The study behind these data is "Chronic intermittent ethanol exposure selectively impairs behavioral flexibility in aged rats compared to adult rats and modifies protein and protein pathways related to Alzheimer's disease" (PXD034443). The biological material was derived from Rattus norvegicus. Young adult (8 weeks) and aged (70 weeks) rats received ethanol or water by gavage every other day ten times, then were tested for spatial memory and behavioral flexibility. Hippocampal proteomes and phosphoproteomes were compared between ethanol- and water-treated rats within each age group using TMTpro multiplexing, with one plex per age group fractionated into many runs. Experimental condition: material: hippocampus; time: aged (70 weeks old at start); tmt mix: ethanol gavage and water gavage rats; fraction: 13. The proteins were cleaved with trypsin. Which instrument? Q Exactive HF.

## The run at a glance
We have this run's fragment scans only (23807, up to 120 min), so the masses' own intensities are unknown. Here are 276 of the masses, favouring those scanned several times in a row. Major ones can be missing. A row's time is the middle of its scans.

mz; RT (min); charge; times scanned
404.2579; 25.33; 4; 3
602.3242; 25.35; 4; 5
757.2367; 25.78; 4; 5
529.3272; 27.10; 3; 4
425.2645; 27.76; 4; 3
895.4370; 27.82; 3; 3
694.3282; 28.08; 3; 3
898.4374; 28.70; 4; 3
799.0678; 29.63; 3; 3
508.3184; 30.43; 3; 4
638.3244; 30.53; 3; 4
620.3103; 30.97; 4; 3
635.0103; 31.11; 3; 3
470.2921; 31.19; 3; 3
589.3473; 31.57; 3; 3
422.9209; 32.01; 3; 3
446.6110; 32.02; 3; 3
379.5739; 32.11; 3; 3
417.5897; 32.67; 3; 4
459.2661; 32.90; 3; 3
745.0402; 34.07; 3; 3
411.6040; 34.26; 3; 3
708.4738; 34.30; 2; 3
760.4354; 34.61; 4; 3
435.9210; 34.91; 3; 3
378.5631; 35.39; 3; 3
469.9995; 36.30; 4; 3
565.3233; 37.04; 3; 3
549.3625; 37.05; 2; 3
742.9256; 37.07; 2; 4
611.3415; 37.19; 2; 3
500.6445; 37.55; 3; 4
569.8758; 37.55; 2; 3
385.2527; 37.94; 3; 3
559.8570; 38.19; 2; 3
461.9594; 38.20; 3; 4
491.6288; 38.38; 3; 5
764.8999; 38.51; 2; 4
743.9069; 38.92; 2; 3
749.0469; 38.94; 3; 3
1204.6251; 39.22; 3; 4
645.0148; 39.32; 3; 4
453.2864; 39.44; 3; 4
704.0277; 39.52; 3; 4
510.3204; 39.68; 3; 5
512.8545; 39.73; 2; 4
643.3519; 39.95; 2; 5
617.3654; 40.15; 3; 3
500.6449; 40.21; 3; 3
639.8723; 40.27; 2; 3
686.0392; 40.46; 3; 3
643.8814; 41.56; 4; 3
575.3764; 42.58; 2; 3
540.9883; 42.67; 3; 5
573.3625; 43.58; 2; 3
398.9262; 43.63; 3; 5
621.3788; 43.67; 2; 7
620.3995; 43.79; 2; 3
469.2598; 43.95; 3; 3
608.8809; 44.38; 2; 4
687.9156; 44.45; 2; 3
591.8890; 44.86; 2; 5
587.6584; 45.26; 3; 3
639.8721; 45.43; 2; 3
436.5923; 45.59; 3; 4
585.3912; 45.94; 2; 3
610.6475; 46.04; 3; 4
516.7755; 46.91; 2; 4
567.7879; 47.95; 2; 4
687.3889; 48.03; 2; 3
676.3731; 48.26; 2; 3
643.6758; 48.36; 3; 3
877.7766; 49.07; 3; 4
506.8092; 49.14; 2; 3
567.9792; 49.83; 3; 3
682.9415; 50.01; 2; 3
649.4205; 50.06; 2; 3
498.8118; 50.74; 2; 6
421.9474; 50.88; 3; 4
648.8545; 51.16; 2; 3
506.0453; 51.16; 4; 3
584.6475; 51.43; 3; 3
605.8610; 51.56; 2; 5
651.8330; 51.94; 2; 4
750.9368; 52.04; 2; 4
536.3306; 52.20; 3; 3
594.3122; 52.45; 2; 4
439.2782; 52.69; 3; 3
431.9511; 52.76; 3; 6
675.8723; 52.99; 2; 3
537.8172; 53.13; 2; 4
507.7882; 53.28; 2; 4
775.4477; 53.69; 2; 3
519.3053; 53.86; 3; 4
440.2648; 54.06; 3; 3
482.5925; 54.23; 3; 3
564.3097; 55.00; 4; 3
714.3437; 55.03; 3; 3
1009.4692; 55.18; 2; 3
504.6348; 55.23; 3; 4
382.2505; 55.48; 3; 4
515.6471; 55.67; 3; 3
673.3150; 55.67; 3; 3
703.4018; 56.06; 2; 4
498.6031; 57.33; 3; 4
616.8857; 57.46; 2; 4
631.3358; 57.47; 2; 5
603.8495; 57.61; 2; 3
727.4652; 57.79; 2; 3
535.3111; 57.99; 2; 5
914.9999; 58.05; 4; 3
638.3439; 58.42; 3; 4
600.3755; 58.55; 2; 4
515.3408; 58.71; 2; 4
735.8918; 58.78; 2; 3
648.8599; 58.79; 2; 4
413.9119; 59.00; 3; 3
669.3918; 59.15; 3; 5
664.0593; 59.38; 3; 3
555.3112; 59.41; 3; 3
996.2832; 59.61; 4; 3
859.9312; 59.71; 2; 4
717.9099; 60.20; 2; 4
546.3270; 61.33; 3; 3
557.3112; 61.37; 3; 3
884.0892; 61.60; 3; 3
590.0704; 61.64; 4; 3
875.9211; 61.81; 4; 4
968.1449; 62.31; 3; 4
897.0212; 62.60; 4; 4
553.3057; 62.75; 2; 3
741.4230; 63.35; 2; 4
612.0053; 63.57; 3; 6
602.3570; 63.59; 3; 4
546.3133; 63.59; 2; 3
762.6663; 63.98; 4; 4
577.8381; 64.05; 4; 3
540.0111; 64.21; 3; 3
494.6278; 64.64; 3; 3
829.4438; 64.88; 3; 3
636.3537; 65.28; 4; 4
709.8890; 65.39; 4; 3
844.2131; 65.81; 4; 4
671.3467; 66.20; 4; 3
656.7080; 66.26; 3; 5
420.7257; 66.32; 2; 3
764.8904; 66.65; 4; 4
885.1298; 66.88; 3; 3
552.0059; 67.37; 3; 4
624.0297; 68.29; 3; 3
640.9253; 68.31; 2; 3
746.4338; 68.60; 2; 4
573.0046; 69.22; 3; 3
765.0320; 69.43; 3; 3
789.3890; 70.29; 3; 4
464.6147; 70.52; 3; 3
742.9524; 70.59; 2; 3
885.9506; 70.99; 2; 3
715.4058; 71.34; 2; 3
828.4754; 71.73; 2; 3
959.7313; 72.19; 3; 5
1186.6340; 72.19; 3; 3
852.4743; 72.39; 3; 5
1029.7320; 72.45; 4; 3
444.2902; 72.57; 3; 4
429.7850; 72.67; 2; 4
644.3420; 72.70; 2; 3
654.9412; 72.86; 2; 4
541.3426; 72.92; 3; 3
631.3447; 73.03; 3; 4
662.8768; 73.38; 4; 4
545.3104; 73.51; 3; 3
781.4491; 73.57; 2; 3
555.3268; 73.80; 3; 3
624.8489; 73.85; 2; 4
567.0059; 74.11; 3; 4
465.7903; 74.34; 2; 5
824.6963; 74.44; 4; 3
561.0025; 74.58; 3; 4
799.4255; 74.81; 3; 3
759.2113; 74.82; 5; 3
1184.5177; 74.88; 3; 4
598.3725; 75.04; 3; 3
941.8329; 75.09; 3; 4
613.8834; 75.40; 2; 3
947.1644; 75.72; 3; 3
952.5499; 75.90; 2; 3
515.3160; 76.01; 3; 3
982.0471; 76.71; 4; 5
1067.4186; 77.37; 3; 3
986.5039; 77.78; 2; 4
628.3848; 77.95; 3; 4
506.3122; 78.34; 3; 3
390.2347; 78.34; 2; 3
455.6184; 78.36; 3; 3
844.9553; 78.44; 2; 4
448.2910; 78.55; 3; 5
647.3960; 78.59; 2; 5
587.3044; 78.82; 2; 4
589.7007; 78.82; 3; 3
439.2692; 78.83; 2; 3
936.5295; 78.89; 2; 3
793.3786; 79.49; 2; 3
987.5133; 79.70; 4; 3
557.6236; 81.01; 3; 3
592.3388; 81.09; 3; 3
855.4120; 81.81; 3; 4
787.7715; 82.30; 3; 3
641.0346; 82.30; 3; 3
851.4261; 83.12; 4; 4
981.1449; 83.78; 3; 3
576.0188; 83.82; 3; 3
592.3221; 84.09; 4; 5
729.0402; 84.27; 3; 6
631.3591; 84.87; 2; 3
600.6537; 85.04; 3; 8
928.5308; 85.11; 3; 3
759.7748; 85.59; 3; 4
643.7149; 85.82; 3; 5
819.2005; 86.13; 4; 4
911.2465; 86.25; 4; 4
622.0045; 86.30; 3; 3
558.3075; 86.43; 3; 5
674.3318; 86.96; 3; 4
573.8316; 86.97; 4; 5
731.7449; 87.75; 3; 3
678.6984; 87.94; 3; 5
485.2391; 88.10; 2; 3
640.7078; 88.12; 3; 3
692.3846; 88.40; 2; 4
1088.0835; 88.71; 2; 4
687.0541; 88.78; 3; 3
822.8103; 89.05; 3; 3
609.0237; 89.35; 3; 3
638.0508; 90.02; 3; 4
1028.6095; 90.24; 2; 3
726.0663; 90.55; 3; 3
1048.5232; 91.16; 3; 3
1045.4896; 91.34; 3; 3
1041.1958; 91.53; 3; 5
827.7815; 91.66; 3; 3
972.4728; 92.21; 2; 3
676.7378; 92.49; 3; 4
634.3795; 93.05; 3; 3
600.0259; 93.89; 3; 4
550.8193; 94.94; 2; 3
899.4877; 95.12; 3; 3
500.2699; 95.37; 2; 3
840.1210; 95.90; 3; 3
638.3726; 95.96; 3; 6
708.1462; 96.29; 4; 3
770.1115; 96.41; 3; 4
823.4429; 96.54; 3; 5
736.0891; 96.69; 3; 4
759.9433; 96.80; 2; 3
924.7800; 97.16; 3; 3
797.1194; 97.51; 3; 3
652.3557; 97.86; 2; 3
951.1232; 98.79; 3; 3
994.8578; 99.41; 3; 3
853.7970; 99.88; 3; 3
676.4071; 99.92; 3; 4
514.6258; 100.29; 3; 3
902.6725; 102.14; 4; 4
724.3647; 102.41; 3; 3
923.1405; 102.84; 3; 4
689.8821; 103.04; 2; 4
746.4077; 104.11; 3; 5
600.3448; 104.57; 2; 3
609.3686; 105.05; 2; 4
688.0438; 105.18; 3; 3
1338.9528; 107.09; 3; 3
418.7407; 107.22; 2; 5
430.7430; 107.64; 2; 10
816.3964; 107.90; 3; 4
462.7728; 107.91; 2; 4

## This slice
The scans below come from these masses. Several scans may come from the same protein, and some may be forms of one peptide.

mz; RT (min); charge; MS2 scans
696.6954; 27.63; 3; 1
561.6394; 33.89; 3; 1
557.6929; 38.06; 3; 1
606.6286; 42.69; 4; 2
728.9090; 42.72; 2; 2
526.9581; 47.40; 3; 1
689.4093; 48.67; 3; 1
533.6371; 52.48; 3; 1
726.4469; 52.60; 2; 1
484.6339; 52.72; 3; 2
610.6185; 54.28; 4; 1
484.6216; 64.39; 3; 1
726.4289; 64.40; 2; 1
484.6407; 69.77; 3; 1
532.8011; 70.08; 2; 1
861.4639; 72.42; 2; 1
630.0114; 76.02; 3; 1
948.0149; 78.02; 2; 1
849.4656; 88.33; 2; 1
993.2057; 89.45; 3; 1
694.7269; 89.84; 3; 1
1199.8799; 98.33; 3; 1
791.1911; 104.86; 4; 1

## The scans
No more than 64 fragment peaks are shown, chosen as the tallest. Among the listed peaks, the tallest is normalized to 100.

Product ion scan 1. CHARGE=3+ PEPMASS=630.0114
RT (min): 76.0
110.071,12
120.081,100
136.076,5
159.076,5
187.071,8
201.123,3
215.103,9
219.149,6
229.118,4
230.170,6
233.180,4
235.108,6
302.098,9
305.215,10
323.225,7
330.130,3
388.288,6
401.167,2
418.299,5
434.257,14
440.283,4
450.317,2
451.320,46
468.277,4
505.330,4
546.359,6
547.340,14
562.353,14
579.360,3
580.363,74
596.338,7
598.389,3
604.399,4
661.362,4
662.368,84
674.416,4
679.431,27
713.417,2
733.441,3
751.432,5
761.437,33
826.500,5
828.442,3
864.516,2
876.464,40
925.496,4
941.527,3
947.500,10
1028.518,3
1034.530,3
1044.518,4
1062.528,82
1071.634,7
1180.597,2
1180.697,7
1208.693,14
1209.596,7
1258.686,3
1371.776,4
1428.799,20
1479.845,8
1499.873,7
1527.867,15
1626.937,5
Best candidate: (+304.21)-ELDVDADFVEK(+304.21)
Confidence: 99%
Also possible: none
Source protein: Nuclear receptor-binding factor 2 (Nrbf2, Q9QYK3)
Marked peaks:
| m/z | ion |
|---|---|
| 120.081 | immonium F |
| 662.368 | b3 |
| 1062.528 | b7 |
| 580.363 | y2 |
| 451.320 | y1 |
| 876.464 | b5 |
| 761.437 | b4 |
| 679.431 | y3 |
| 547.340 | b2 |
| 434.257 | b1 |
| 562.353 | y2-18 |
| 305.215 | whole tag |
| 947.500 | b6 |
| 215.103 | DV internal |
| 302.098 | DAD internal |
| 187.071 | DA internal |
| 1209.596 | b8 |
| 826.500 | y4 |
| 159.076 | DA-28 internal |
| 1044.518 | b7-18 |
| 229.118 | LD internal |
| 330.130 | DVD internal |
| 201.123 | LD-28 internal |
| 941.527 | y5 |
| 1034.530 | a7 |
| 733.441 | a4 |
| 401.167 | DVDA internal |

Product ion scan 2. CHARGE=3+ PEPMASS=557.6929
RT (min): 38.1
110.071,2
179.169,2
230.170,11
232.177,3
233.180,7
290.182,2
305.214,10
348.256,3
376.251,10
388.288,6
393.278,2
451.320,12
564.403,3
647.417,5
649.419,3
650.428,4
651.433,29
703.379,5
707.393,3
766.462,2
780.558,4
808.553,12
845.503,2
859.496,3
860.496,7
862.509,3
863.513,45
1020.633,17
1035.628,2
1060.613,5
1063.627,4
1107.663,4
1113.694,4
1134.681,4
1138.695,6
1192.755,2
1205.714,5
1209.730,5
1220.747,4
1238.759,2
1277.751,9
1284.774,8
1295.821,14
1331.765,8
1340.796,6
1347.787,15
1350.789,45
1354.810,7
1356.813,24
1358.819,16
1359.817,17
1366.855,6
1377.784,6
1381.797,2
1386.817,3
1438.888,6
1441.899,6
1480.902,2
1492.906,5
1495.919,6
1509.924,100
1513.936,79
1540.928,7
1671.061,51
Best candidate: (+304.21)-AK(+304.21)PDSLK(+304.21)
Confidence: 99%
Also possible: none
Source protein: Shootin-1 (Shtn1, A0MZ67)
Marked peaks:
| m/z | ion |
|---|---|
| 1671.061 | p |
| 863.513 | y5 |
| 651.433 | y3 |
| 1020.633 | b4 |
| 1295.821 | y6 |
| 451.320 | y1 |
| 808.553 | b2 |
| 376.251 | b1 |
| 305.214 | whole tag |
| 1220.747 | b6 |
| 780.558 | a2 |
| 1107.663 | b5 |
| 348.256 | a1 |
| 564.403 | y2 |
| 766.462 | y4 |
| 1192.755 | a6 |
| 845.503 | y5-18 |

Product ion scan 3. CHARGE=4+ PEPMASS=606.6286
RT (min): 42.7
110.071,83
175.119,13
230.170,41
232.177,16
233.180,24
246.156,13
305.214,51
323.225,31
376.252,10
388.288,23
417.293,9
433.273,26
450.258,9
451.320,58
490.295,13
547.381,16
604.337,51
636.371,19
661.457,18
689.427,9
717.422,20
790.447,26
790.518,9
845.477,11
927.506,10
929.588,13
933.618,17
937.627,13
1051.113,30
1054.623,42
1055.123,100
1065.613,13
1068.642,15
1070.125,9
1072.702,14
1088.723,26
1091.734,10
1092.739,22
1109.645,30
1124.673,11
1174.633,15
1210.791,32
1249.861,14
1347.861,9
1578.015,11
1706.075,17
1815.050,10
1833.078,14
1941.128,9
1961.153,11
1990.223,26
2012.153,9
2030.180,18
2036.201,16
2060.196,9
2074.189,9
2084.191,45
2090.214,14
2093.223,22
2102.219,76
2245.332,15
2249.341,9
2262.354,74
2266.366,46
Best candidate: (+304.21)-QGNIQTLDRPIK(+304.21)K(+304.21)
Confidence: 99%
Also possible: none
Source protein: Potassium channel tetramerization domain containing 16 (Kctd16, A0ABK0M5I7)
Marked peaks:
| m/z | ion |
|---|---|
| 451.320 | y1 |
| 305.214 | whole tag |
| 604.337 | b3 |
| 433.273 | b1 |
| 717.422 | b4 |
| 547.381 | y4^2+ |
| 1174.633 | b8 |
| 1249.861 | y5 |
| 490.295 | b2 |
| 845.477 | b5 |
| 689.427 | a4 |
| 417.293 | y5^3+ |
| 1347.861 | y6-17 |

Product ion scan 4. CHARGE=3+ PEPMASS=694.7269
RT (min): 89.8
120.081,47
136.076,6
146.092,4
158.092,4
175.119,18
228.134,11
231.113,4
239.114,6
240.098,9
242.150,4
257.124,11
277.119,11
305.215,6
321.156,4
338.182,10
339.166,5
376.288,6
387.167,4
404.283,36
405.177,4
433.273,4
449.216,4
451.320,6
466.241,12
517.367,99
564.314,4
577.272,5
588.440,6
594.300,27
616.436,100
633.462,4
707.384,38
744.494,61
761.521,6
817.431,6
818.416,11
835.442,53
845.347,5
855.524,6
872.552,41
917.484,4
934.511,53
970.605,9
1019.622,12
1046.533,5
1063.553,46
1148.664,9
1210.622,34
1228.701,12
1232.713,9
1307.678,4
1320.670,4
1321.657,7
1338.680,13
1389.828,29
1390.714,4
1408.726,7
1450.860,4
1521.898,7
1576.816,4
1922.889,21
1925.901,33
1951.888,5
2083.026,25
Best candidate: (+304.21)-VLVQQFEVQLQQYR
Confidence: 99%
Also possible: none
Source protein: Nucleoporin p58/p45 (Nup58, P70581)
Marked peaks:
| m/z | ion |
|---|---|
| 616.436 | b3 |
| 517.367 | b2 |
| 744.494 | b4 |
| 934.511 | y7 |
| 835.442 | y6 |
| 120.081 | immonium F |
| 1063.553 | y8 |
| 872.552 | b5 |
| 707.384 | y5 |
| 404.283 | b1 |
| 1210.622 | y9 |
| 594.300 | y4 |
| 175.119 | y1 |
| 1338.680 | y10 |
| 466.241 | y3 |
| 1019.622 | b6 |
| 277.119 | FE internal |
| 228.134 | VQ internal |
| 818.416 | y6-17 |
| 257.124 | QQ internal |
| 338.182 | y2 |
| 1148.664 | b7 |
| 1321.657 | y10-17 |
| 855.524 | b5-17 |
| 136.076 | immonium Y |
| 376.288 | a1 |
| 588.440 | a3 |
| 305.215 | whole tag |
| 1046.533 | y8-17 |
| 577.272 | y4-17 |
| 387.167 | QFE-18 internal |
| 158.092 | y1-17 |
| 449.216 | y3-17 |
| 242.150 | QL internal |
| 1320.670 | y10-18 |
| 321.156 | y2-17 |
| 917.484 | y7-17 |
| 405.177 | QFE internal |

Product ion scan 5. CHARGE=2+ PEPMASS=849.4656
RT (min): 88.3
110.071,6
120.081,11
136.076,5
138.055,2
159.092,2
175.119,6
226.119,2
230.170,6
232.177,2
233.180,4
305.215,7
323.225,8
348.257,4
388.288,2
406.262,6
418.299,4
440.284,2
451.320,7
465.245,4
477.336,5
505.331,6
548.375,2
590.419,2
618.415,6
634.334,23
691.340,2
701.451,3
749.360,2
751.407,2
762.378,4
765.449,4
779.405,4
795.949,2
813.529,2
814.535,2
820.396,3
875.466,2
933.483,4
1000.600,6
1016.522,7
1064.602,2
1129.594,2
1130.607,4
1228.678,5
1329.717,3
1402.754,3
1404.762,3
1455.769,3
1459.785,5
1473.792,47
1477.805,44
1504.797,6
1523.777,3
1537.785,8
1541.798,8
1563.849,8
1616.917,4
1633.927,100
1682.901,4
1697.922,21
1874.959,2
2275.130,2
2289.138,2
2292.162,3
Best candidate: (+304.21)-TVLM(+15.99)LADQMISR
Confidence: 90%
Also possible: none
Source protein: Casein kinase I isoform alpha (Csnk1a1, P97633)
Marked peaks:
| m/z | ion |
|---|---|
| 634.334 | y5 |
| 1697.922 | p |
| 305.215 | whole tag |
| 1016.522 | y9-64 |
| 175.119 | y1 |
| 505.331 | b2 |
| 406.262 | b1 |
| 618.415 | b3 |
| 1000.600 | b7-64 |
| 1228.678 | y11-64 |
| 477.336 | a2 |
| 765.449 | b4 |
| 933.483 | y8 |
| 701.451 | b4-64 |
| 820.396 | y7 |
| 1064.602 | b7 |
| 814.535 | b5-64 |
| 749.360 | y6 |
| 590.419 | a3 |

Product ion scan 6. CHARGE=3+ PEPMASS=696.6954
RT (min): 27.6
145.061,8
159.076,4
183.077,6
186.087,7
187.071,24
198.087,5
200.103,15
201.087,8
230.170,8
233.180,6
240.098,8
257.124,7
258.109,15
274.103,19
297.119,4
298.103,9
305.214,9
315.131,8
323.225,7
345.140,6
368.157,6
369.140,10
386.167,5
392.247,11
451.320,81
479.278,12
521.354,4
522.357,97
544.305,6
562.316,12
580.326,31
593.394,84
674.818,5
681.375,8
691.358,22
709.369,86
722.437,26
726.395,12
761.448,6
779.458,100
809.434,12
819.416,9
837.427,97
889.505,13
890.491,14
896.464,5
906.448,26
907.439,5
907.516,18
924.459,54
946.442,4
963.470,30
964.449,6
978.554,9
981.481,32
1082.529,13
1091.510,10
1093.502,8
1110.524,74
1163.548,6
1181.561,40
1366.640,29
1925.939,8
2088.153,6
Best candidate: (+304.21)-SSTEQSGEAQGEAAK(+304.21)
Confidence: 99%
Also possible: none
Source protein: cAMP-dependent protein kinase inhibitor alpha (Pkia, P63249)
Marked peaks:
| m/z | ion |
|---|---|
| 779.458 | y5 |
| 522.357 | y2 |
| 837.427 | b5 |
| 709.369 | b4 |
| 593.394 | y3 |
| 451.320 | y1 |
| 1110.524 | b8 |
| 924.459 | b6 |
| 1181.561 | b9 |
| 981.481 | b7 |
| 580.326 | b3 |
| 963.470 | b7-18 |
| 1366.640 | b11 |
| 906.448 | b6-18 |
| 722.437 | y4 |
| 187.071 | GE internal |
| 691.358 | b4-18 |
| 274.103 | SGE internal |
| 907.516 | y6 |
| 200.103 | AQ internal |
| 258.109 | EQ internal |
| 890.491 | y6-17 |
| 1082.529 | a8 |
| 889.505 | y6-18 |
| 562.316 | b3-18 |
| 479.278 | b2 |
| 809.434 | a5 |
| 392.247 | b1 |
| 978.554 | y7 |
| 305.214 | whole tag |
| 819.416 | b5-18 |
| 145.061 | SG internal |
| 315.131 | QGE internal |
| 201.087 | EA internal |
| 681.375 | a4 |
| 1093.502 | b8-17 |
| 240.098 | EQ-18 internal |
| 257.124 | AQG internal |
| 186.087 | QG internal |
| 183.077 | EA-18 internal |
| 345.140 | EQS internal |
| 761.448 | y5-18 |
| 1163.548 | b9-18 |
| 964.449 | b7-17 |
| 386.167 | GEAQ internal |
| 896.464 | a6 |
| 907.439 | b6-17 |
| 159.076 | GE-28 internal |
| 297.119 | QGE-18 internal |

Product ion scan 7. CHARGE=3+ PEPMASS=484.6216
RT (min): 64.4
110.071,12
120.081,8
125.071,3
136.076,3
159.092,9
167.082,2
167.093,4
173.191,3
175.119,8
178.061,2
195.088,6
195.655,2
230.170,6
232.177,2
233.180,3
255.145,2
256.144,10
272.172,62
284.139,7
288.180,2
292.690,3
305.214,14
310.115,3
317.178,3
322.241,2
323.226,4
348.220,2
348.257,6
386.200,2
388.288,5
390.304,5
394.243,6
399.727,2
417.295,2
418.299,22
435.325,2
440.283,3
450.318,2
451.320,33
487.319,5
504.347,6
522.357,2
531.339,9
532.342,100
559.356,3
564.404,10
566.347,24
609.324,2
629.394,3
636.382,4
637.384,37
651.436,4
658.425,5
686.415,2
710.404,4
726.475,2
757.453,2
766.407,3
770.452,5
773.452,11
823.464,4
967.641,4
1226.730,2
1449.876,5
Best candidate: (+304.21)-LNPWADK(+304.21)
Confidence: 99%
Also possible: none
Source protein: Patatin-like phospholipase domain containing 6 (Pnpla6, M0R715)
Marked peaks:
| m/z | ion |
|---|---|
| 532.342 | b2 |
| 637.384 | y3 |
| 451.320 | y1 |
| 566.347 | y2 |
| 418.299 | b1 |
| 305.214 | whole tag |
| 256.144 | PW-28 internal |
| 159.092 | immonium W |
| 284.139 | PW internal |
| 504.347 | a2 |
| 390.304 | a1 |
| 823.464 | y4 |
| 629.394 | b3 |

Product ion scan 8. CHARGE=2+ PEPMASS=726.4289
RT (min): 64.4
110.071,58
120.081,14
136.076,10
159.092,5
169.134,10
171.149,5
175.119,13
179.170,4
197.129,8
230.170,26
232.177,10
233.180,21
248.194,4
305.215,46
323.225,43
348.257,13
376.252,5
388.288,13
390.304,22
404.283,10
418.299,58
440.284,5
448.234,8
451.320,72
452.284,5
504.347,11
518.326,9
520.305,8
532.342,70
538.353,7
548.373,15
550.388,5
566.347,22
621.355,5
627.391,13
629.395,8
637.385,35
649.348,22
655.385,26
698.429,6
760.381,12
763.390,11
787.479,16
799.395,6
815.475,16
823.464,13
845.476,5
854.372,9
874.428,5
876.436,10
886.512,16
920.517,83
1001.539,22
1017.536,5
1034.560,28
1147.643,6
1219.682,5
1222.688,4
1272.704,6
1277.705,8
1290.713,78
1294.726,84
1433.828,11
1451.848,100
Same neutral mass as scan 7, in a different charge state and at about the same time. Shared peaks include that scan's b1, b2, b3, y1, y2, y3 and y4.
Best candidate: (+304.21)-LNPWADK(+304.21)
Confidence: 99%
Also possible: none
Source protein: Patatin-like phospholipase domain containing 6 (Pnpla6, M0R715)
Marked peaks:
| m/z | ion |
|---|---|
| 1451.848 | p |
| 920.517 | y5 |
| 451.320 | y1 |
| 532.342 | b2 |
| 418.299 | b1 |
| 305.215 | whole tag |
| 637.385 | y3 |
| 1034.560 | y6 |
| 390.304 | a1 |
| 566.347 | y2 |
| 1001.539 | b6 |
| 787.479 | a4 |
| 815.475 | b4 |
| 886.512 | b5 |
| 823.464 | y4 |
| 504.347 | a2 |
| 629.395 | b3 |
| 159.092 | immonium W |
| 1017.536 | y6-17 |

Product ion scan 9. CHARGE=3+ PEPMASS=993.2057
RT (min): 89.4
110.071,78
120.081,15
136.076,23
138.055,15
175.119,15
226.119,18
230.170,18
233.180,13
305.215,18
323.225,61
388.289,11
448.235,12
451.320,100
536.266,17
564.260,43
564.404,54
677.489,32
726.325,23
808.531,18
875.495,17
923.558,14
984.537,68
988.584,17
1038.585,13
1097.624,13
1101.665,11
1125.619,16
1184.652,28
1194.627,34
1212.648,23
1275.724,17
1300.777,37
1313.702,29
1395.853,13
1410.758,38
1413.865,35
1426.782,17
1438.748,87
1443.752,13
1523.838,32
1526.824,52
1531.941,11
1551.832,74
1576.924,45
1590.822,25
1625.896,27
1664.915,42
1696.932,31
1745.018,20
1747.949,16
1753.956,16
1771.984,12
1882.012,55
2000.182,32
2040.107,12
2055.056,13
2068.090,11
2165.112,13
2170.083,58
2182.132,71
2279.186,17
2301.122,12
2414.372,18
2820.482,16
Best candidate: (+304.21)-C(+57.02)IAVHPTQ(-17.03)PFILTSSDDMLIK(+304.21)
Confidence: 65%
Also possible: none
Source protein: Coatomer subunit beta' (Copb2, O35142), if the peptide is right
Marked peaks:
| m/z | ion |
|---|---|
| 451.320 | y1 |
| 1438.748 | b10 |
| 110.071 | immonium H |
| 1551.832 | b11 |
| 2170.083 | b17 |
| 564.404 | y2 |
| 1664.915 | b12 |
| 1410.758 | a10 |
| 1194.627 | b8 |
| 1523.838 | a11 |
| 677.489 | y3 |
| 1313.702 | y9 |
| 1212.648 | y8 |
| 808.531 | y4 |
| 305.215 | whole tag |
| 1426.782 | y10 |
| 1747.949 | b13-18 |
| 1125.619 | y7 |
| 120.081 | immonium F |
| 923.558 | y5 |
| 2055.056 | b16 |
| 1038.585 | y6 |
| 2301.122 | b18 |

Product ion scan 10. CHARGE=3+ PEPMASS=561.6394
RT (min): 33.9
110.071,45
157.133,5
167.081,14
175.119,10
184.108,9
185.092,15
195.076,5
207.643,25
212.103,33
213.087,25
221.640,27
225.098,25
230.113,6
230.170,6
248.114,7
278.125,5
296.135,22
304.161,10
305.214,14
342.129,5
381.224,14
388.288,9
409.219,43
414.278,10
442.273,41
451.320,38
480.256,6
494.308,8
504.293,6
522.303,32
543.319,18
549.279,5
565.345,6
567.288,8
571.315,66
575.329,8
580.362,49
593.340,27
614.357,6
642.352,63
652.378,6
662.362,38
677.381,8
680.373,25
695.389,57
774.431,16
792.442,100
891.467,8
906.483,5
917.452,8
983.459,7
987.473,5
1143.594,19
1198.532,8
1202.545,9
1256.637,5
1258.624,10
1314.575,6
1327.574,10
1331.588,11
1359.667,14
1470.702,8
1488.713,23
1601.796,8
Best candidate: HSAILASPNPDEK(+304.21)
Confidence: 99%
Also possible: none
Source protein: Syntaxin-1A (Stx1a, P32851)
Marked peaks:
| m/z | ion |
|---|---|
| 792.442 | y4 |
| 695.389 | y3 |
| 580.362 | y2 |
| 110.071 | immonium H |
| 409.219 | b4 |
| 451.320 | y1 |
| 662.362 | b7-18 |
| 212.103 | PN internal |
| 522.303 | b5 |
| 593.340 | b6 |
| 225.098 | b2 |
| 680.373 | b7 |
| 213.087 | PD internal |
| 296.135 | b3 |
| 1143.594 | y8-18 |
| 774.431 | y4-18 |
| 185.092 | SP internal |
| 167.081 | SP-18 internal |
| 305.214 | whole tag |
| 381.224 | a4 |
| 184.108 | PN-28 internal |
| 891.467 | b9 |
| 494.308 | a5 |
| 575.329 | b6-18 |
| 677.381 | y3-18 |
| 504.293 | b5-18 |
| 565.345 | a6 |
| 652.378 | a7 |
| 342.129 | PDE internal |
| 278.125 | b3-18 |
| 906.483 | y5 |

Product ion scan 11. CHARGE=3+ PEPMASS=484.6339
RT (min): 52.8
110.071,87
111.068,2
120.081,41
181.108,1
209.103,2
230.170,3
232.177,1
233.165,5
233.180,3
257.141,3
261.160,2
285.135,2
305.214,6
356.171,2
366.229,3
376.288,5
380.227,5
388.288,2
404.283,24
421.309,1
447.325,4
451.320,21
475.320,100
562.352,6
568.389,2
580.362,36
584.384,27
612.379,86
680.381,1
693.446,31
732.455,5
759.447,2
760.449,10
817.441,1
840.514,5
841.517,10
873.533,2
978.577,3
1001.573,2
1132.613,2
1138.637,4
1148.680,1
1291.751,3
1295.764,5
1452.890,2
Best candidate: (+304.21)-VAHFLEK(+304.21)
Confidence: 99%
Also possible: none
Source protein: Coatomer subunit beta' (Copb2, O35142)
Marked peaks:
| m/z | ion |
|---|---|
| 475.320 | b2 |
| 110.071 | immonium H |
| 612.379 | b3 |
| 120.081 | immonium F |
| 580.362 | y2 |
| 693.446 | y3 |
| 584.384 | a3 |
| 404.283 | b1 |
| 451.320 | y1 |
| 305.214 | whole tag |
| 562.352 | y2-18 |
| 376.288 | a1 |
| 233.165 | FL-28 internal |
| 380.227 | b4^2+ |
| 840.514 | y4 |
| 447.325 | a2 |
| 257.141 | HF-28 internal |
| 261.160 | FL internal |
| 209.103 | AH internal |
| 285.135 | HF internal |
| 1001.573 | b6 |
| 759.447 | b4 |
| 356.171 | AHF internal |
| 181.108 | AH-28 internal |

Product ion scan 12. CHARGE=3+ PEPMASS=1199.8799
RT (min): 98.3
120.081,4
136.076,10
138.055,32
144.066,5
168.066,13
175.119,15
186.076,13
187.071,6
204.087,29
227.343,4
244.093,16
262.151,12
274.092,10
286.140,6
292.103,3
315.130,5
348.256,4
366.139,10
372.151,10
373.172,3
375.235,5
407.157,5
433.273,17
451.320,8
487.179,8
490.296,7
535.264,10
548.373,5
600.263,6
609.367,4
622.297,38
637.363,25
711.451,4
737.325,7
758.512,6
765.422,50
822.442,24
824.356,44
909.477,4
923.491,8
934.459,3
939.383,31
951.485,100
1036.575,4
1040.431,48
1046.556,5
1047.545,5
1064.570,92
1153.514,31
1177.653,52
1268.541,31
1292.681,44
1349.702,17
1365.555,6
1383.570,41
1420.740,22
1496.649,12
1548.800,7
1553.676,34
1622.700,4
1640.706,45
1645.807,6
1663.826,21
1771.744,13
Best candidate: (+304.21)-QGFQGELLDGAQDYMSGLDDLTDSDSC(+57.02)LSR
Confidence: 99%
Also possible: none
Source protein: Zinc finger E-box binding homeobox 2 (Zeb2, A0A8I6GES1)
Marked peaks:
| m/z | ion |
|---|---|
| 951.485 | b6 |
| 1064.570 | b7 |
| 1177.653 | b8 |
| 765.422 | b4 |
| 1040.431 | y9 |
| 1640.706 | y15 |
| 824.356 | y7 |
| 1292.681 | b9 |
| 1383.570 | y12 |
| 622.297 | y5 |
| 1553.676 | y14 |
| 1268.541 | y11 |
| 939.383 | y8 |
| 1153.514 | y10 |
| 637.363 | b3 |
| 822.442 | b5 |
| 1420.740 | b11 |
| 1663.826 | b13 |
| 433.273 | b1 |
| 1349.702 | b10 |
| 244.093 | QD internal |
| 175.119 | y1 |
| 1771.744 | y16 |
| 262.151 | y2 |
| 1496.649 | y13 |
| 372.151 | DGAQ internal |
| 535.264 | y4 |
| 136.076 | immonium Y |
| 923.491 | a6 |
| 737.325 | y6 |
| 1548.800 | b12 |
| 490.296 | b2 |
| 1365.555 | y12-18 |
| 1645.807 | b13-18 |
| 187.071 | GE internal |
| 286.140 | LDG internal |
| 315.130 | QGE internal |
| 1046.556 | b7-18 |
| 375.235 | y3 |
| 407.157 | QDY internal |
| 1047.545 | b7-17 |
| 120.081 | immonium F |
| 609.367 | a3 |
| 1036.575 | a7 |
| 1622.700 | y15-18 |
| 934.459 | b6-17 |
| 373.172 | SGLD internal |

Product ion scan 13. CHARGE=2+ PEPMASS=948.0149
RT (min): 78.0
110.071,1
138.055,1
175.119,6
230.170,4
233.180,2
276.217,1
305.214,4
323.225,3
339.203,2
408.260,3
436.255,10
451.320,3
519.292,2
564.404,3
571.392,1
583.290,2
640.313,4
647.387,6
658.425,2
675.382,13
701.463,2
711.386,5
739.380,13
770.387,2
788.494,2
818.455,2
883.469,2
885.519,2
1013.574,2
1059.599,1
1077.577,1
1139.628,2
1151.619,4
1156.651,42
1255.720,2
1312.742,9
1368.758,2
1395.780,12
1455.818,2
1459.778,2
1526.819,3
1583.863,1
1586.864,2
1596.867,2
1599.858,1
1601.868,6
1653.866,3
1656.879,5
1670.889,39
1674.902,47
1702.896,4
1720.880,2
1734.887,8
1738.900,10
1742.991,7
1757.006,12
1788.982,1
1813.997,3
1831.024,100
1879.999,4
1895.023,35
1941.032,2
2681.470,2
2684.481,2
Best candidate: (+304.21)-MM(+15.99)GVPLQC(+57.02)SALLVR
Confidence: 99%
Also possible: none
Source protein: Glutamate decarboxylase 2 (Gad2, Q05683)
Marked peaks:
| m/z | ion |
|---|---|
| 1156.651 | y10 |
| 1895.023 | p |
| 739.380 | b4 |
| 675.382 | b4-64 |
| 1395.780 | y13-64 |
| 436.255 | b1 |
| 1312.742 | y12 |
| 175.119 | y1 |
| 711.386 | a4 |
| 305.214 | whole tag |
| 1702.896 | b13-18 |
| 640.313 | b3 |
| 408.260 | a1 |
| 818.455 | y7 |
| 1255.720 | y11 |
| 339.203 | PLQ internal |
| 519.292 | b2-64 |
| 885.519 | b6-64 |
| 1139.628 | y10-17 |
| 658.425 | y6 |
| 583.290 | b2 |
| 1013.574 | b7-64 |
| 1459.778 | y13 |
| 1077.577 | b7 |
| 571.392 | y5 |
| 1059.599 | y9 |

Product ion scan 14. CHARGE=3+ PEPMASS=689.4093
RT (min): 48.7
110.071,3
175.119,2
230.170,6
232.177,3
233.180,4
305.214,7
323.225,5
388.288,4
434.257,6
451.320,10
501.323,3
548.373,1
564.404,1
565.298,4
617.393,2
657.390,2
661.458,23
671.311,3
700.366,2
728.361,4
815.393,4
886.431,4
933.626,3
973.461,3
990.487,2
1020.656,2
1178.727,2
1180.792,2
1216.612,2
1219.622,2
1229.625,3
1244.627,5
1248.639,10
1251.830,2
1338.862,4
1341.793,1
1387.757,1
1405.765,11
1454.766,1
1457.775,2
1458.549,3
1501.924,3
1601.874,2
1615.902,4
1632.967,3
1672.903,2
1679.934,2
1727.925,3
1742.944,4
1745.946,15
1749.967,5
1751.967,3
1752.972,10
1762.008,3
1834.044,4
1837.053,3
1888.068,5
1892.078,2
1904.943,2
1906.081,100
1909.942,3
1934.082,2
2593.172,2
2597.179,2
Best candidate: (+304.21)-EMYSASK(+304.21)PLK(+304.21)
Confidence: 99%
Also possible: none
Source protein: Adenosylhomocysteinase (Ahcy, P10760)
Marked peaks:
| m/z | ion |
|---|---|
| 661.458 | y3 |
| 1405.765 | b7 |
| 451.320 | y1 |
| 305.214 | whole tag |
| 434.257 | b1 |
| 815.393 | b4 |
| 728.361 | b3 |
| 565.298 | b2 |
| 886.431 | b5 |
| 1338.862 | y7 |
| 1615.902 | b9 |
| 1632.967 | y9 |
| 1501.924 | y8 |
| 973.461 | b6 |
| 1180.792 | y5 |
| 1251.830 | y6 |
| 617.393 | SK(+304.21)P internal |
| 700.366 | a3 |
| 564.404 | y2 |
| 1387.757 | b7-18 |

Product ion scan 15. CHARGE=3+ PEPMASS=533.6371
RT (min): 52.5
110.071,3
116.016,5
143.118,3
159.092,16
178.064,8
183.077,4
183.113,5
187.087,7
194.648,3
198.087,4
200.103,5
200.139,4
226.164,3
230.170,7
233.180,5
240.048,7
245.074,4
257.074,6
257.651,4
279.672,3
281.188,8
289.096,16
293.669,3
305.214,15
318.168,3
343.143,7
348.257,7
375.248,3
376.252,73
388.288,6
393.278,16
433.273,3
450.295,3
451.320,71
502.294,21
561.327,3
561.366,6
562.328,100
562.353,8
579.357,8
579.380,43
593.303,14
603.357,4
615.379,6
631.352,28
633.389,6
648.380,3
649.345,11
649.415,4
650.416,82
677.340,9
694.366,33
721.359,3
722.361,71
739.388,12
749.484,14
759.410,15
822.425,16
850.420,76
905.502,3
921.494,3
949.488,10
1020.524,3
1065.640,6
Best candidate: (+304.21)-AWC(+57.02)QVAQK(+304.21)
Confidence: 99%
Also possible: none
Source protein: Glutamate decarboxylase 2 (Gad2, Q05683)
Marked peaks:
| m/z | ion |
|---|---|
| 562.328 | b2 |
| 650.416 | y3 |
| 850.420 | b4 |
| 376.252 | b1 |
| 722.361 | b3 |
| 451.320 | y1 |
| 579.380 | y2 |
| 694.366 | a3 |
| 289.096 | C(+57.02)Q internal |
| 159.092 | immonium W |
| 822.425 | a4 |
| 305.214 | whole tag |
| 749.484 | y4 |
| 949.488 | b5 |
| 562.353 | y2-17 |
| 348.257 | a1 |
| 561.366 | y2-18 |
| 633.389 | y3-17 |
| 200.103 | AQ internal |
| 375.248 | y4^2+ |
| 1020.524 | b6 |
| 226.164 | y1^2+ |
| 921.494 | a5 |

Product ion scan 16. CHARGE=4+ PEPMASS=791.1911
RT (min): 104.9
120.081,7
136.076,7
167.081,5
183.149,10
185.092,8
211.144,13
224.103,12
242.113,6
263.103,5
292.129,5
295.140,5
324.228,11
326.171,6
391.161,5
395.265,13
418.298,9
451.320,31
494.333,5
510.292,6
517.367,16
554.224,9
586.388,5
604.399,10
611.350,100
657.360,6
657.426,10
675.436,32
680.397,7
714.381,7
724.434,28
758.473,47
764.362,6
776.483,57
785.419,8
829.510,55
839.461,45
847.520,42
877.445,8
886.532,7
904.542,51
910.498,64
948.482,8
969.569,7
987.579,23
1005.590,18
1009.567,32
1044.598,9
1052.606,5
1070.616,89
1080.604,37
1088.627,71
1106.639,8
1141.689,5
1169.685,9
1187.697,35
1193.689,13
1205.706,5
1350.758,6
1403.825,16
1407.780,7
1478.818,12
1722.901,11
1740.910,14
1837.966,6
Best candidate: (+304.21)-LVSATAGTTVYGAFDPLLAVADIC(+57.02)K(+304.21)
Confidence: 99%
Also possible: none
Source protein: Glutamate decarboxylase 2 (Gad2, Q05683)
Marked peaks:
| m/z | ion |
|---|---|
| 611.350 | y2 |
| 1088.627 | b9-18 |
| 910.498 | y5 |
| 776.483 | b5 |
| 829.510 | b6-18 |
| 904.542 | b7 |
| 758.473 | b5-18 |
| 839.461 | y4 |
| 847.520 | b6 |
| 1080.604 | y7 |
| 1187.697 | b10-18 |
| 1009.567 | y6 |
| 675.436 | b4 |
| 451.320 | y1 |
| 724.434 | y3 |
| 987.579 | b8-18 |
| 1005.590 | b8 |
| 1403.825 | y10 |
| 517.367 | b2 |
| 1740.910 | b15-18 |
| 1193.689 | y8 |
| 395.265 | PLLA internal |
| 211.144 | PL internal |
| 1478.818 | b13-18 |
| 324.228 | PLL internal |
| 604.399 | b3 |
| 183.149 | PL-28 internal |
| 657.426 | b4-18 |
| 418.298 | b1 |
| 1106.639 | b9 |
| 1407.780 | b12-18 |
| 136.076 | immonium Y |
| 120.081 | immonium F |
| 886.532 | b7-18 |
| 1350.758 | b11-18 |
| 326.171 | DPL internal |
| 1837.966 | b16-18 |
| 586.388 | b3-18 |
| 494.333 | PLLAV internal |
| 1205.706 | b10 |
| 391.161 | GAFD internal |
| 292.129 | YGA internal |
| 263.103 | FD internal |

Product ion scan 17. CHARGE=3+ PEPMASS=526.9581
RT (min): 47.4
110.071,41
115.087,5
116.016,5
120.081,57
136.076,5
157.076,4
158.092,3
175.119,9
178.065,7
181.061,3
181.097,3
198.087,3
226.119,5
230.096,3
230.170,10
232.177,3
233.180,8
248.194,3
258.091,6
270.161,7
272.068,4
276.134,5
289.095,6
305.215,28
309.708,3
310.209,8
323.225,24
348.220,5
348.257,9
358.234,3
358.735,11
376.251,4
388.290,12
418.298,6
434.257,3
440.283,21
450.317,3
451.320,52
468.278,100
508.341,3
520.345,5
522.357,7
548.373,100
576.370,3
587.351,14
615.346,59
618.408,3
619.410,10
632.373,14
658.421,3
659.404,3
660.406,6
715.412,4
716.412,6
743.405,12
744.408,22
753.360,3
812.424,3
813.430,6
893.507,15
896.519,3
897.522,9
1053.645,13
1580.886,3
Best candidate: (+304.21)-YFQC(+57.02)QPK(+304.21)
Confidence: 90%
Also possible: none
Source protein: CAP-Gly domain-containing linker protein 1 (Clip1, Q9JK25)
Marked peaks:
| m/z | ion |
|---|---|
| 468.278 | b1 |
| 548.373 | y2 |
| 615.346 | b2 |
| 120.081 | immonium F |
| 451.320 | y1 |
| 305.215 | whole tag |
| 440.283 | a1 |
| 587.351 | a2 |
| 743.405 | b3 |
| 289.095 | QC(+57.02) internal |
| 136.076 | immonium Y |
| 276.134 | FQ internal |
| 226.119 | QP internal |
| 715.412 | a3 |
| 659.404 | y3-17 |
| 658.421 | y3-18 |

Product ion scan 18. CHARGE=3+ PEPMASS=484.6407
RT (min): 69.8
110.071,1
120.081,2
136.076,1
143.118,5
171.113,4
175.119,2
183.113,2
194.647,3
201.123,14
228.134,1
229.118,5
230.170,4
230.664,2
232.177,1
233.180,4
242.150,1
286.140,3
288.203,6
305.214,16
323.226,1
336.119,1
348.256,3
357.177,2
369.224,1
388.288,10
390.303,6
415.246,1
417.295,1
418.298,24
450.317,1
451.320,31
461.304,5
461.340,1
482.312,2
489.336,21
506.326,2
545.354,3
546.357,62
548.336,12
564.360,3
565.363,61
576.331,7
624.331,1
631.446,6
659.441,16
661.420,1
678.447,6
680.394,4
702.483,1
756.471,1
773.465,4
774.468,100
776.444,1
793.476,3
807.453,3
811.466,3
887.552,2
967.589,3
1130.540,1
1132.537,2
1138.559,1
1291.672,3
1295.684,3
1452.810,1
Best candidate: (+304.21)-LAGLDINK(+304.21)
Confidence: 99%
Also possible: none
Source protein: cAMP-dependent protein kinase inhibitor alpha (Pkia, P63249)
Marked peaks:
| m/z | ion |
|---|---|
| 774.468 | b5 |
| 546.357 | b3 |
| 565.363 | y2 |
| 451.320 | y1 |
| 418.298 | b1 |
| 489.336 | b2 |
| 659.441 | b4 |
| 305.214 | whole tag |
| 201.123 | LD-28 internal |
| 548.336 | y2-17 |
| 631.446 | a4 |
| 390.303 | a1 |
| 678.447 | y3 |
| 229.118 | LD internal |
| 143.118 | GL-28 internal |
| 171.113 | GL internal |
| 793.476 | y4 |
| 286.140 | GLD internal |
| 357.177 | AGLD internal |
| 887.552 | b6 |
| 661.420 | y3-17 |
| 228.134 | IN internal |
| 776.444 | y4-17 |
| 461.340 | a2 |
| 242.150 | AGL internal |

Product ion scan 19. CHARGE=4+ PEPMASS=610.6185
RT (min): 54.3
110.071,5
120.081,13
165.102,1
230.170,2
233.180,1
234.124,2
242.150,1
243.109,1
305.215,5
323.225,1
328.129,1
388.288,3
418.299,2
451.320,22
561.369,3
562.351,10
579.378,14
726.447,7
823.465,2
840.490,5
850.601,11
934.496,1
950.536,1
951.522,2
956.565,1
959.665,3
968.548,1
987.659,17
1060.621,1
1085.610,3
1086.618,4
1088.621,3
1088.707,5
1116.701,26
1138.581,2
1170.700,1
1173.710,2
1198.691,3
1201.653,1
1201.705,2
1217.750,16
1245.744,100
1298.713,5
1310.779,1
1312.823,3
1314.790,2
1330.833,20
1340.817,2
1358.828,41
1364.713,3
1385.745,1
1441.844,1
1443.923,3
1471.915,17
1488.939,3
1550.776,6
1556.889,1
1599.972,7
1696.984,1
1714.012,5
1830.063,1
Best candidate: (+304.21)-IK(+304.21)HEEILQNFQK(+304.21)
Confidence: 99%
Also possible: none
Source protein: CAP-Gly domain-containing linker protein 1 (Clip1, Q9JK25)
Marked peaks:
| m/z | ion |
|---|---|
| 1245.744 | b5 |
| 1358.828 | b6 |
| 1116.701 | b4 |
| 451.320 | y1 |
| 1330.833 | a6 |
| 1471.915 | b7 |
| 987.659 | b3 |
| 1217.750 | a5 |
| 579.378 | y2 |
| 120.081 | immonium F |
| 850.601 | b2 |
| 562.351 | y2-17 |
| 726.447 | y3 |
| 1599.972 | b8 |
| 1714.012 | b9 |
| 110.071 | immonium H |
| 840.490 | y4 |
| 305.215 | whole tag |
| 1088.707 | a4 |
| 1443.923 | a7 |
| 959.665 | a3 |
| 561.369 | y2-18 |
| 951.522 | y5-17 |
| 823.465 | y4-17 |
| 418.299 | b1 |
| 1340.817 | b6-18 |
| 1696.984 | b9-17 |
| 242.150 | LQ internal |
| 968.548 | y5 |
| 243.109 | QN internal |

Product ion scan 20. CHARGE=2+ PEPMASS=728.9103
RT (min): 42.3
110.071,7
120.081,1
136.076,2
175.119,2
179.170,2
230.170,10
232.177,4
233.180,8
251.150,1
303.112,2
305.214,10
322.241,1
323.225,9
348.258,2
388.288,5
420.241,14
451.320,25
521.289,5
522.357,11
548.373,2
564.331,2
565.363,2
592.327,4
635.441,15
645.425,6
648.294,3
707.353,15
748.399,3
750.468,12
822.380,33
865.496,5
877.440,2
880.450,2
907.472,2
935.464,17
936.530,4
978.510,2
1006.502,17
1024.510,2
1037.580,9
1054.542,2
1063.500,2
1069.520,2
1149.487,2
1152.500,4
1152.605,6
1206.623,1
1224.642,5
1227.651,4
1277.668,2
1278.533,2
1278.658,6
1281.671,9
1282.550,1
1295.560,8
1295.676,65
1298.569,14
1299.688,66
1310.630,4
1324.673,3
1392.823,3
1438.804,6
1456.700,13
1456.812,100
Best candidate: (+304.21)-DTAN(+0.98)DLAK(+304.21)
Confidence: 99%
Also possible: none
Source protein: Potassium channel tetramerization domain containing 16 (Kctd16, A0ABK0M5I7)
Marked peaks:
| m/z | ion |
|---|---|
| 1456.812 | p |
| 822.380 | b5 |
| 451.320 | y1 |
| 935.464 | b6 |
| 1006.502 | b7 |
| 635.441 | y3 |
| 707.353 | b4 |
| 420.241 | b1 |
| 750.468 | y4 |
| 522.357 | y2 |
| 305.214 | whole tag |
| 1037.580 | y7 |
| 865.496 | y5 |
| 521.289 | b2 |
| 936.530 | y6 |
| 592.327 | b3 |
| 564.331 | a3 |
| 907.472 | a6 |
| 978.510 | a7 |

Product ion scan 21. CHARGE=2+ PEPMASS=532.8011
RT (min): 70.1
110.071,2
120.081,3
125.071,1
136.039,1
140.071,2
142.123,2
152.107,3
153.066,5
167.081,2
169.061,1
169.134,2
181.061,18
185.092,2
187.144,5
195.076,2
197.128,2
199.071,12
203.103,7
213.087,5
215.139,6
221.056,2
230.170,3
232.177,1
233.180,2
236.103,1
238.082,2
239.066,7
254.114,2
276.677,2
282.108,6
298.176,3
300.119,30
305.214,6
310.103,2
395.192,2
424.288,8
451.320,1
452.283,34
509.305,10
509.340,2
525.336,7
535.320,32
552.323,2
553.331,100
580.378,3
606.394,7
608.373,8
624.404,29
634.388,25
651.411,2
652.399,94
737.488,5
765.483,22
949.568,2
Best candidate: not identified

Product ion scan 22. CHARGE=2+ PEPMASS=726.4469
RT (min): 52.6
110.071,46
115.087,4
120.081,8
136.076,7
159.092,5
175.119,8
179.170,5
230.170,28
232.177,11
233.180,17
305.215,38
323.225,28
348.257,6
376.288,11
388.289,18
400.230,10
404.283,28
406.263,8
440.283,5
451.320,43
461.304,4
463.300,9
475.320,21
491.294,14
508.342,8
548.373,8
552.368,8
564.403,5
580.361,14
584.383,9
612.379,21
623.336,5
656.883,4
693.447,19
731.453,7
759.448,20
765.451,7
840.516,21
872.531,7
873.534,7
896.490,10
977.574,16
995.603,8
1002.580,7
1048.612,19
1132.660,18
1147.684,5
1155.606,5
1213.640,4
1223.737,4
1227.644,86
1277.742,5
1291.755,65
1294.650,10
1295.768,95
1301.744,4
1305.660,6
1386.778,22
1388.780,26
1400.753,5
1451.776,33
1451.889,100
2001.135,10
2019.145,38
Same neutral mass as scan 11, at another charge and at about the same time. The peaks in common include scan 11's b1, b2, b3, b4, y1, y2, y3 and y4.
Best candidate: (+304.21)-VAHFLEK(+304.21)
Confidence: 99%
Also possible: none
Source protein: Coatomer subunit beta' (Copb2, O35142)
Marked peaks:
| m/z | ion |
|---|---|
| 1451.889 | p |
| 110.071 | immonium H |
| 451.320 | y1 |
| 305.215 | whole tag |
| 404.283 | b1 |
| 612.379 | b3 |
| 475.320 | b2 |
| 840.516 | y4 |
| 759.448 | b4 |
| 1048.612 | y6 |
| 693.447 | y3 |
| 977.574 | y5 |
| 580.361 | y2 |
| 376.288 | a1 |
| 584.383 | a3 |
| 120.081 | immonium F |
| 731.453 | a4 |
| 873.534 | b5 isotope |
| 872.531 | b5 |

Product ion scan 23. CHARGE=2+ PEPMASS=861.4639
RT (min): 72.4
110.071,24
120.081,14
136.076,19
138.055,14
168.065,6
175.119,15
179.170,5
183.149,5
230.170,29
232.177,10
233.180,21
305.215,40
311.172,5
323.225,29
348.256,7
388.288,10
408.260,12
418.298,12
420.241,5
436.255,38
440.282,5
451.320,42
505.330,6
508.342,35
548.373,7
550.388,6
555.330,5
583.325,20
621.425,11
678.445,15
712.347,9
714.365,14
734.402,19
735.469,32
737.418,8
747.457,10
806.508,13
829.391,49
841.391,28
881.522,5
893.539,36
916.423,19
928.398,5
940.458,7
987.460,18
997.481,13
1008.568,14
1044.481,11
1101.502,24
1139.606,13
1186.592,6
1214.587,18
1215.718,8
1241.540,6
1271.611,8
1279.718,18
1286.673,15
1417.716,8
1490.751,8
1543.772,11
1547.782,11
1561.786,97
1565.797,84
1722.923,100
Best candidate: (+304.21)-MFMDSAGGLGK(+304.21)
Confidence: 99%
Also possible: none
Source protein: Erlin-2 (Erlin2, B5DEH2)
Marked peaks:
| m/z | ion |
|---|---|
| 829.391 | b4 |
| 451.320 | y1 |
| 305.215 | whole tag |
| 436.255 | b1 |
| 893.539 | y7 |
| 508.342 | y2 |
| 735.469 | y5 |
| 1101.502 | b8 |
| 583.325 | b2 |
| 916.423 | b5 |
| 987.460 | b6 |
| 1214.587 | b9 |
| 1286.673 | y10 |
| 678.445 | y4 |
| 120.081 | immonium F |
| 1008.568 | y8 |
| 714.365 | b3 |
| 806.508 | y6 |
| 1139.606 | y9 |
| 408.260 | a1 |
| 621.425 | y3 |
| 1044.481 | b7 |
| 1271.611 | b10 |
| 1186.592 | a9 |
| 555.330 | a2 |

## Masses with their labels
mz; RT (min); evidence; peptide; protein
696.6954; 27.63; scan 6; (+304.21)-SSTEQSGEAQGEAAK(+304.21); Pkia
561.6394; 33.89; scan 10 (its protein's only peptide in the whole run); HSAILASPNPDEK(+304.21); Stx1a (rests on one peptide)
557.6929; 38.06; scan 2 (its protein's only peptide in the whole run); (+304.21)-AK(+304.21)PDSLK(+304.21); Shtn1 (rests on one peptide)
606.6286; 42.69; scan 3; (+304.21)-QGNIQTLDRPIK(+304.21)K(+304.21); Kctd16
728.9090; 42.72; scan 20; (+304.21)-DTAN(+0.98)DLAK(+304.21); Kctd16
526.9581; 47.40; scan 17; (+304.21)-YFQC(+57.02)QPK(+304.21); Clip1
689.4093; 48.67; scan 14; (+304.21)-EMYSASK(+304.21)PLK(+304.21); Ahcy
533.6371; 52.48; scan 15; (+304.21)-AWC(+57.02)QVAQK(+304.21); Gad2
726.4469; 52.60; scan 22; (+304.21)-VAHFLEK(+304.21); Copb2
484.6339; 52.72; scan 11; (+304.21)-VAHFLEK(+304.21); Copb2
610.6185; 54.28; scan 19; (+304.21)-IK(+304.21)HEEILQNFQK(+304.21); Clip1
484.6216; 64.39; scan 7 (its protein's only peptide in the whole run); (+304.21)-LNPWADK(+304.21); Pnpla6 (rests on one peptide)
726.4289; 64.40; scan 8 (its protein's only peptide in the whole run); (+304.21)-LNPWADK(+304.21); Pnpla6 (rests on one peptide)
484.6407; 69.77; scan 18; (+304.21)-LAGLDINK(+304.21); Pkia
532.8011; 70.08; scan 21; no label; -
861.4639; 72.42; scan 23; (+304.21)-MFMDSAGGLGK(+304.21); Erlin2
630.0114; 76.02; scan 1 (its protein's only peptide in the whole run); (+304.21)-ELDVDADFVEK(+304.21); Nrbf2 (rests on one peptide)
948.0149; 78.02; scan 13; (+304.21)-MM(+15.99)GVPLQC(+57.02)SALLVR; Gad2
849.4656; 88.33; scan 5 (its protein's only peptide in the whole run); (+304.21)-TVLM(+15.99)LADQMISR; Csnk1a1 (rests on one peptide)
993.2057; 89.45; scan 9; (+304.21)-C(+57.02)IAVHPTQ(-17.03)PFILTSSDDMLIK(+304.21) (uncertain); Copb2, if the peptide is right
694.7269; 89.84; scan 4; (+304.21)-VLVQQFEVQLQQYR; Nup58
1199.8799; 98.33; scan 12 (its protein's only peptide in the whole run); (+304.21)-QGFQGELLDGAQDYMSGLDDLTDSDSC(+57.02)LSR; Zeb2 (rests on one peptide)
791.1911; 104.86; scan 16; (+304.21)-LVSATAGTTVYGAFDPLLAVADIC(+57.02)K(+304.21); Gad2

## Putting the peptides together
- Scans 3 and 20: 2 peptides of Potassium channel tetramerization domain containing 16 (Kctd16, A0ABK0M5I7). These scans cover residues 60-67 and 335-347 of its 427 residues.
- Scans 6 and 18: 2 peptides of cAMP-dependent protein kinase inhibitor alpha (Pkia, P63249). These scans cover residues 42-49 and 59-73 of its 76 residues.
- Scans 13, 15 and 16: 3 peptides of Glutamate decarboxylase 2 (Gad2, Q05683). These scans cover residues 28-35, 331-355 and 397-410 of its 585 residues.
- Scans 17 and 19: 2 peptides of CAP-Gly domain-containing linker protein 1 (Clip1, Q9JK25). These scans cover residues 261-267 and 911-922 of its 1320 residues.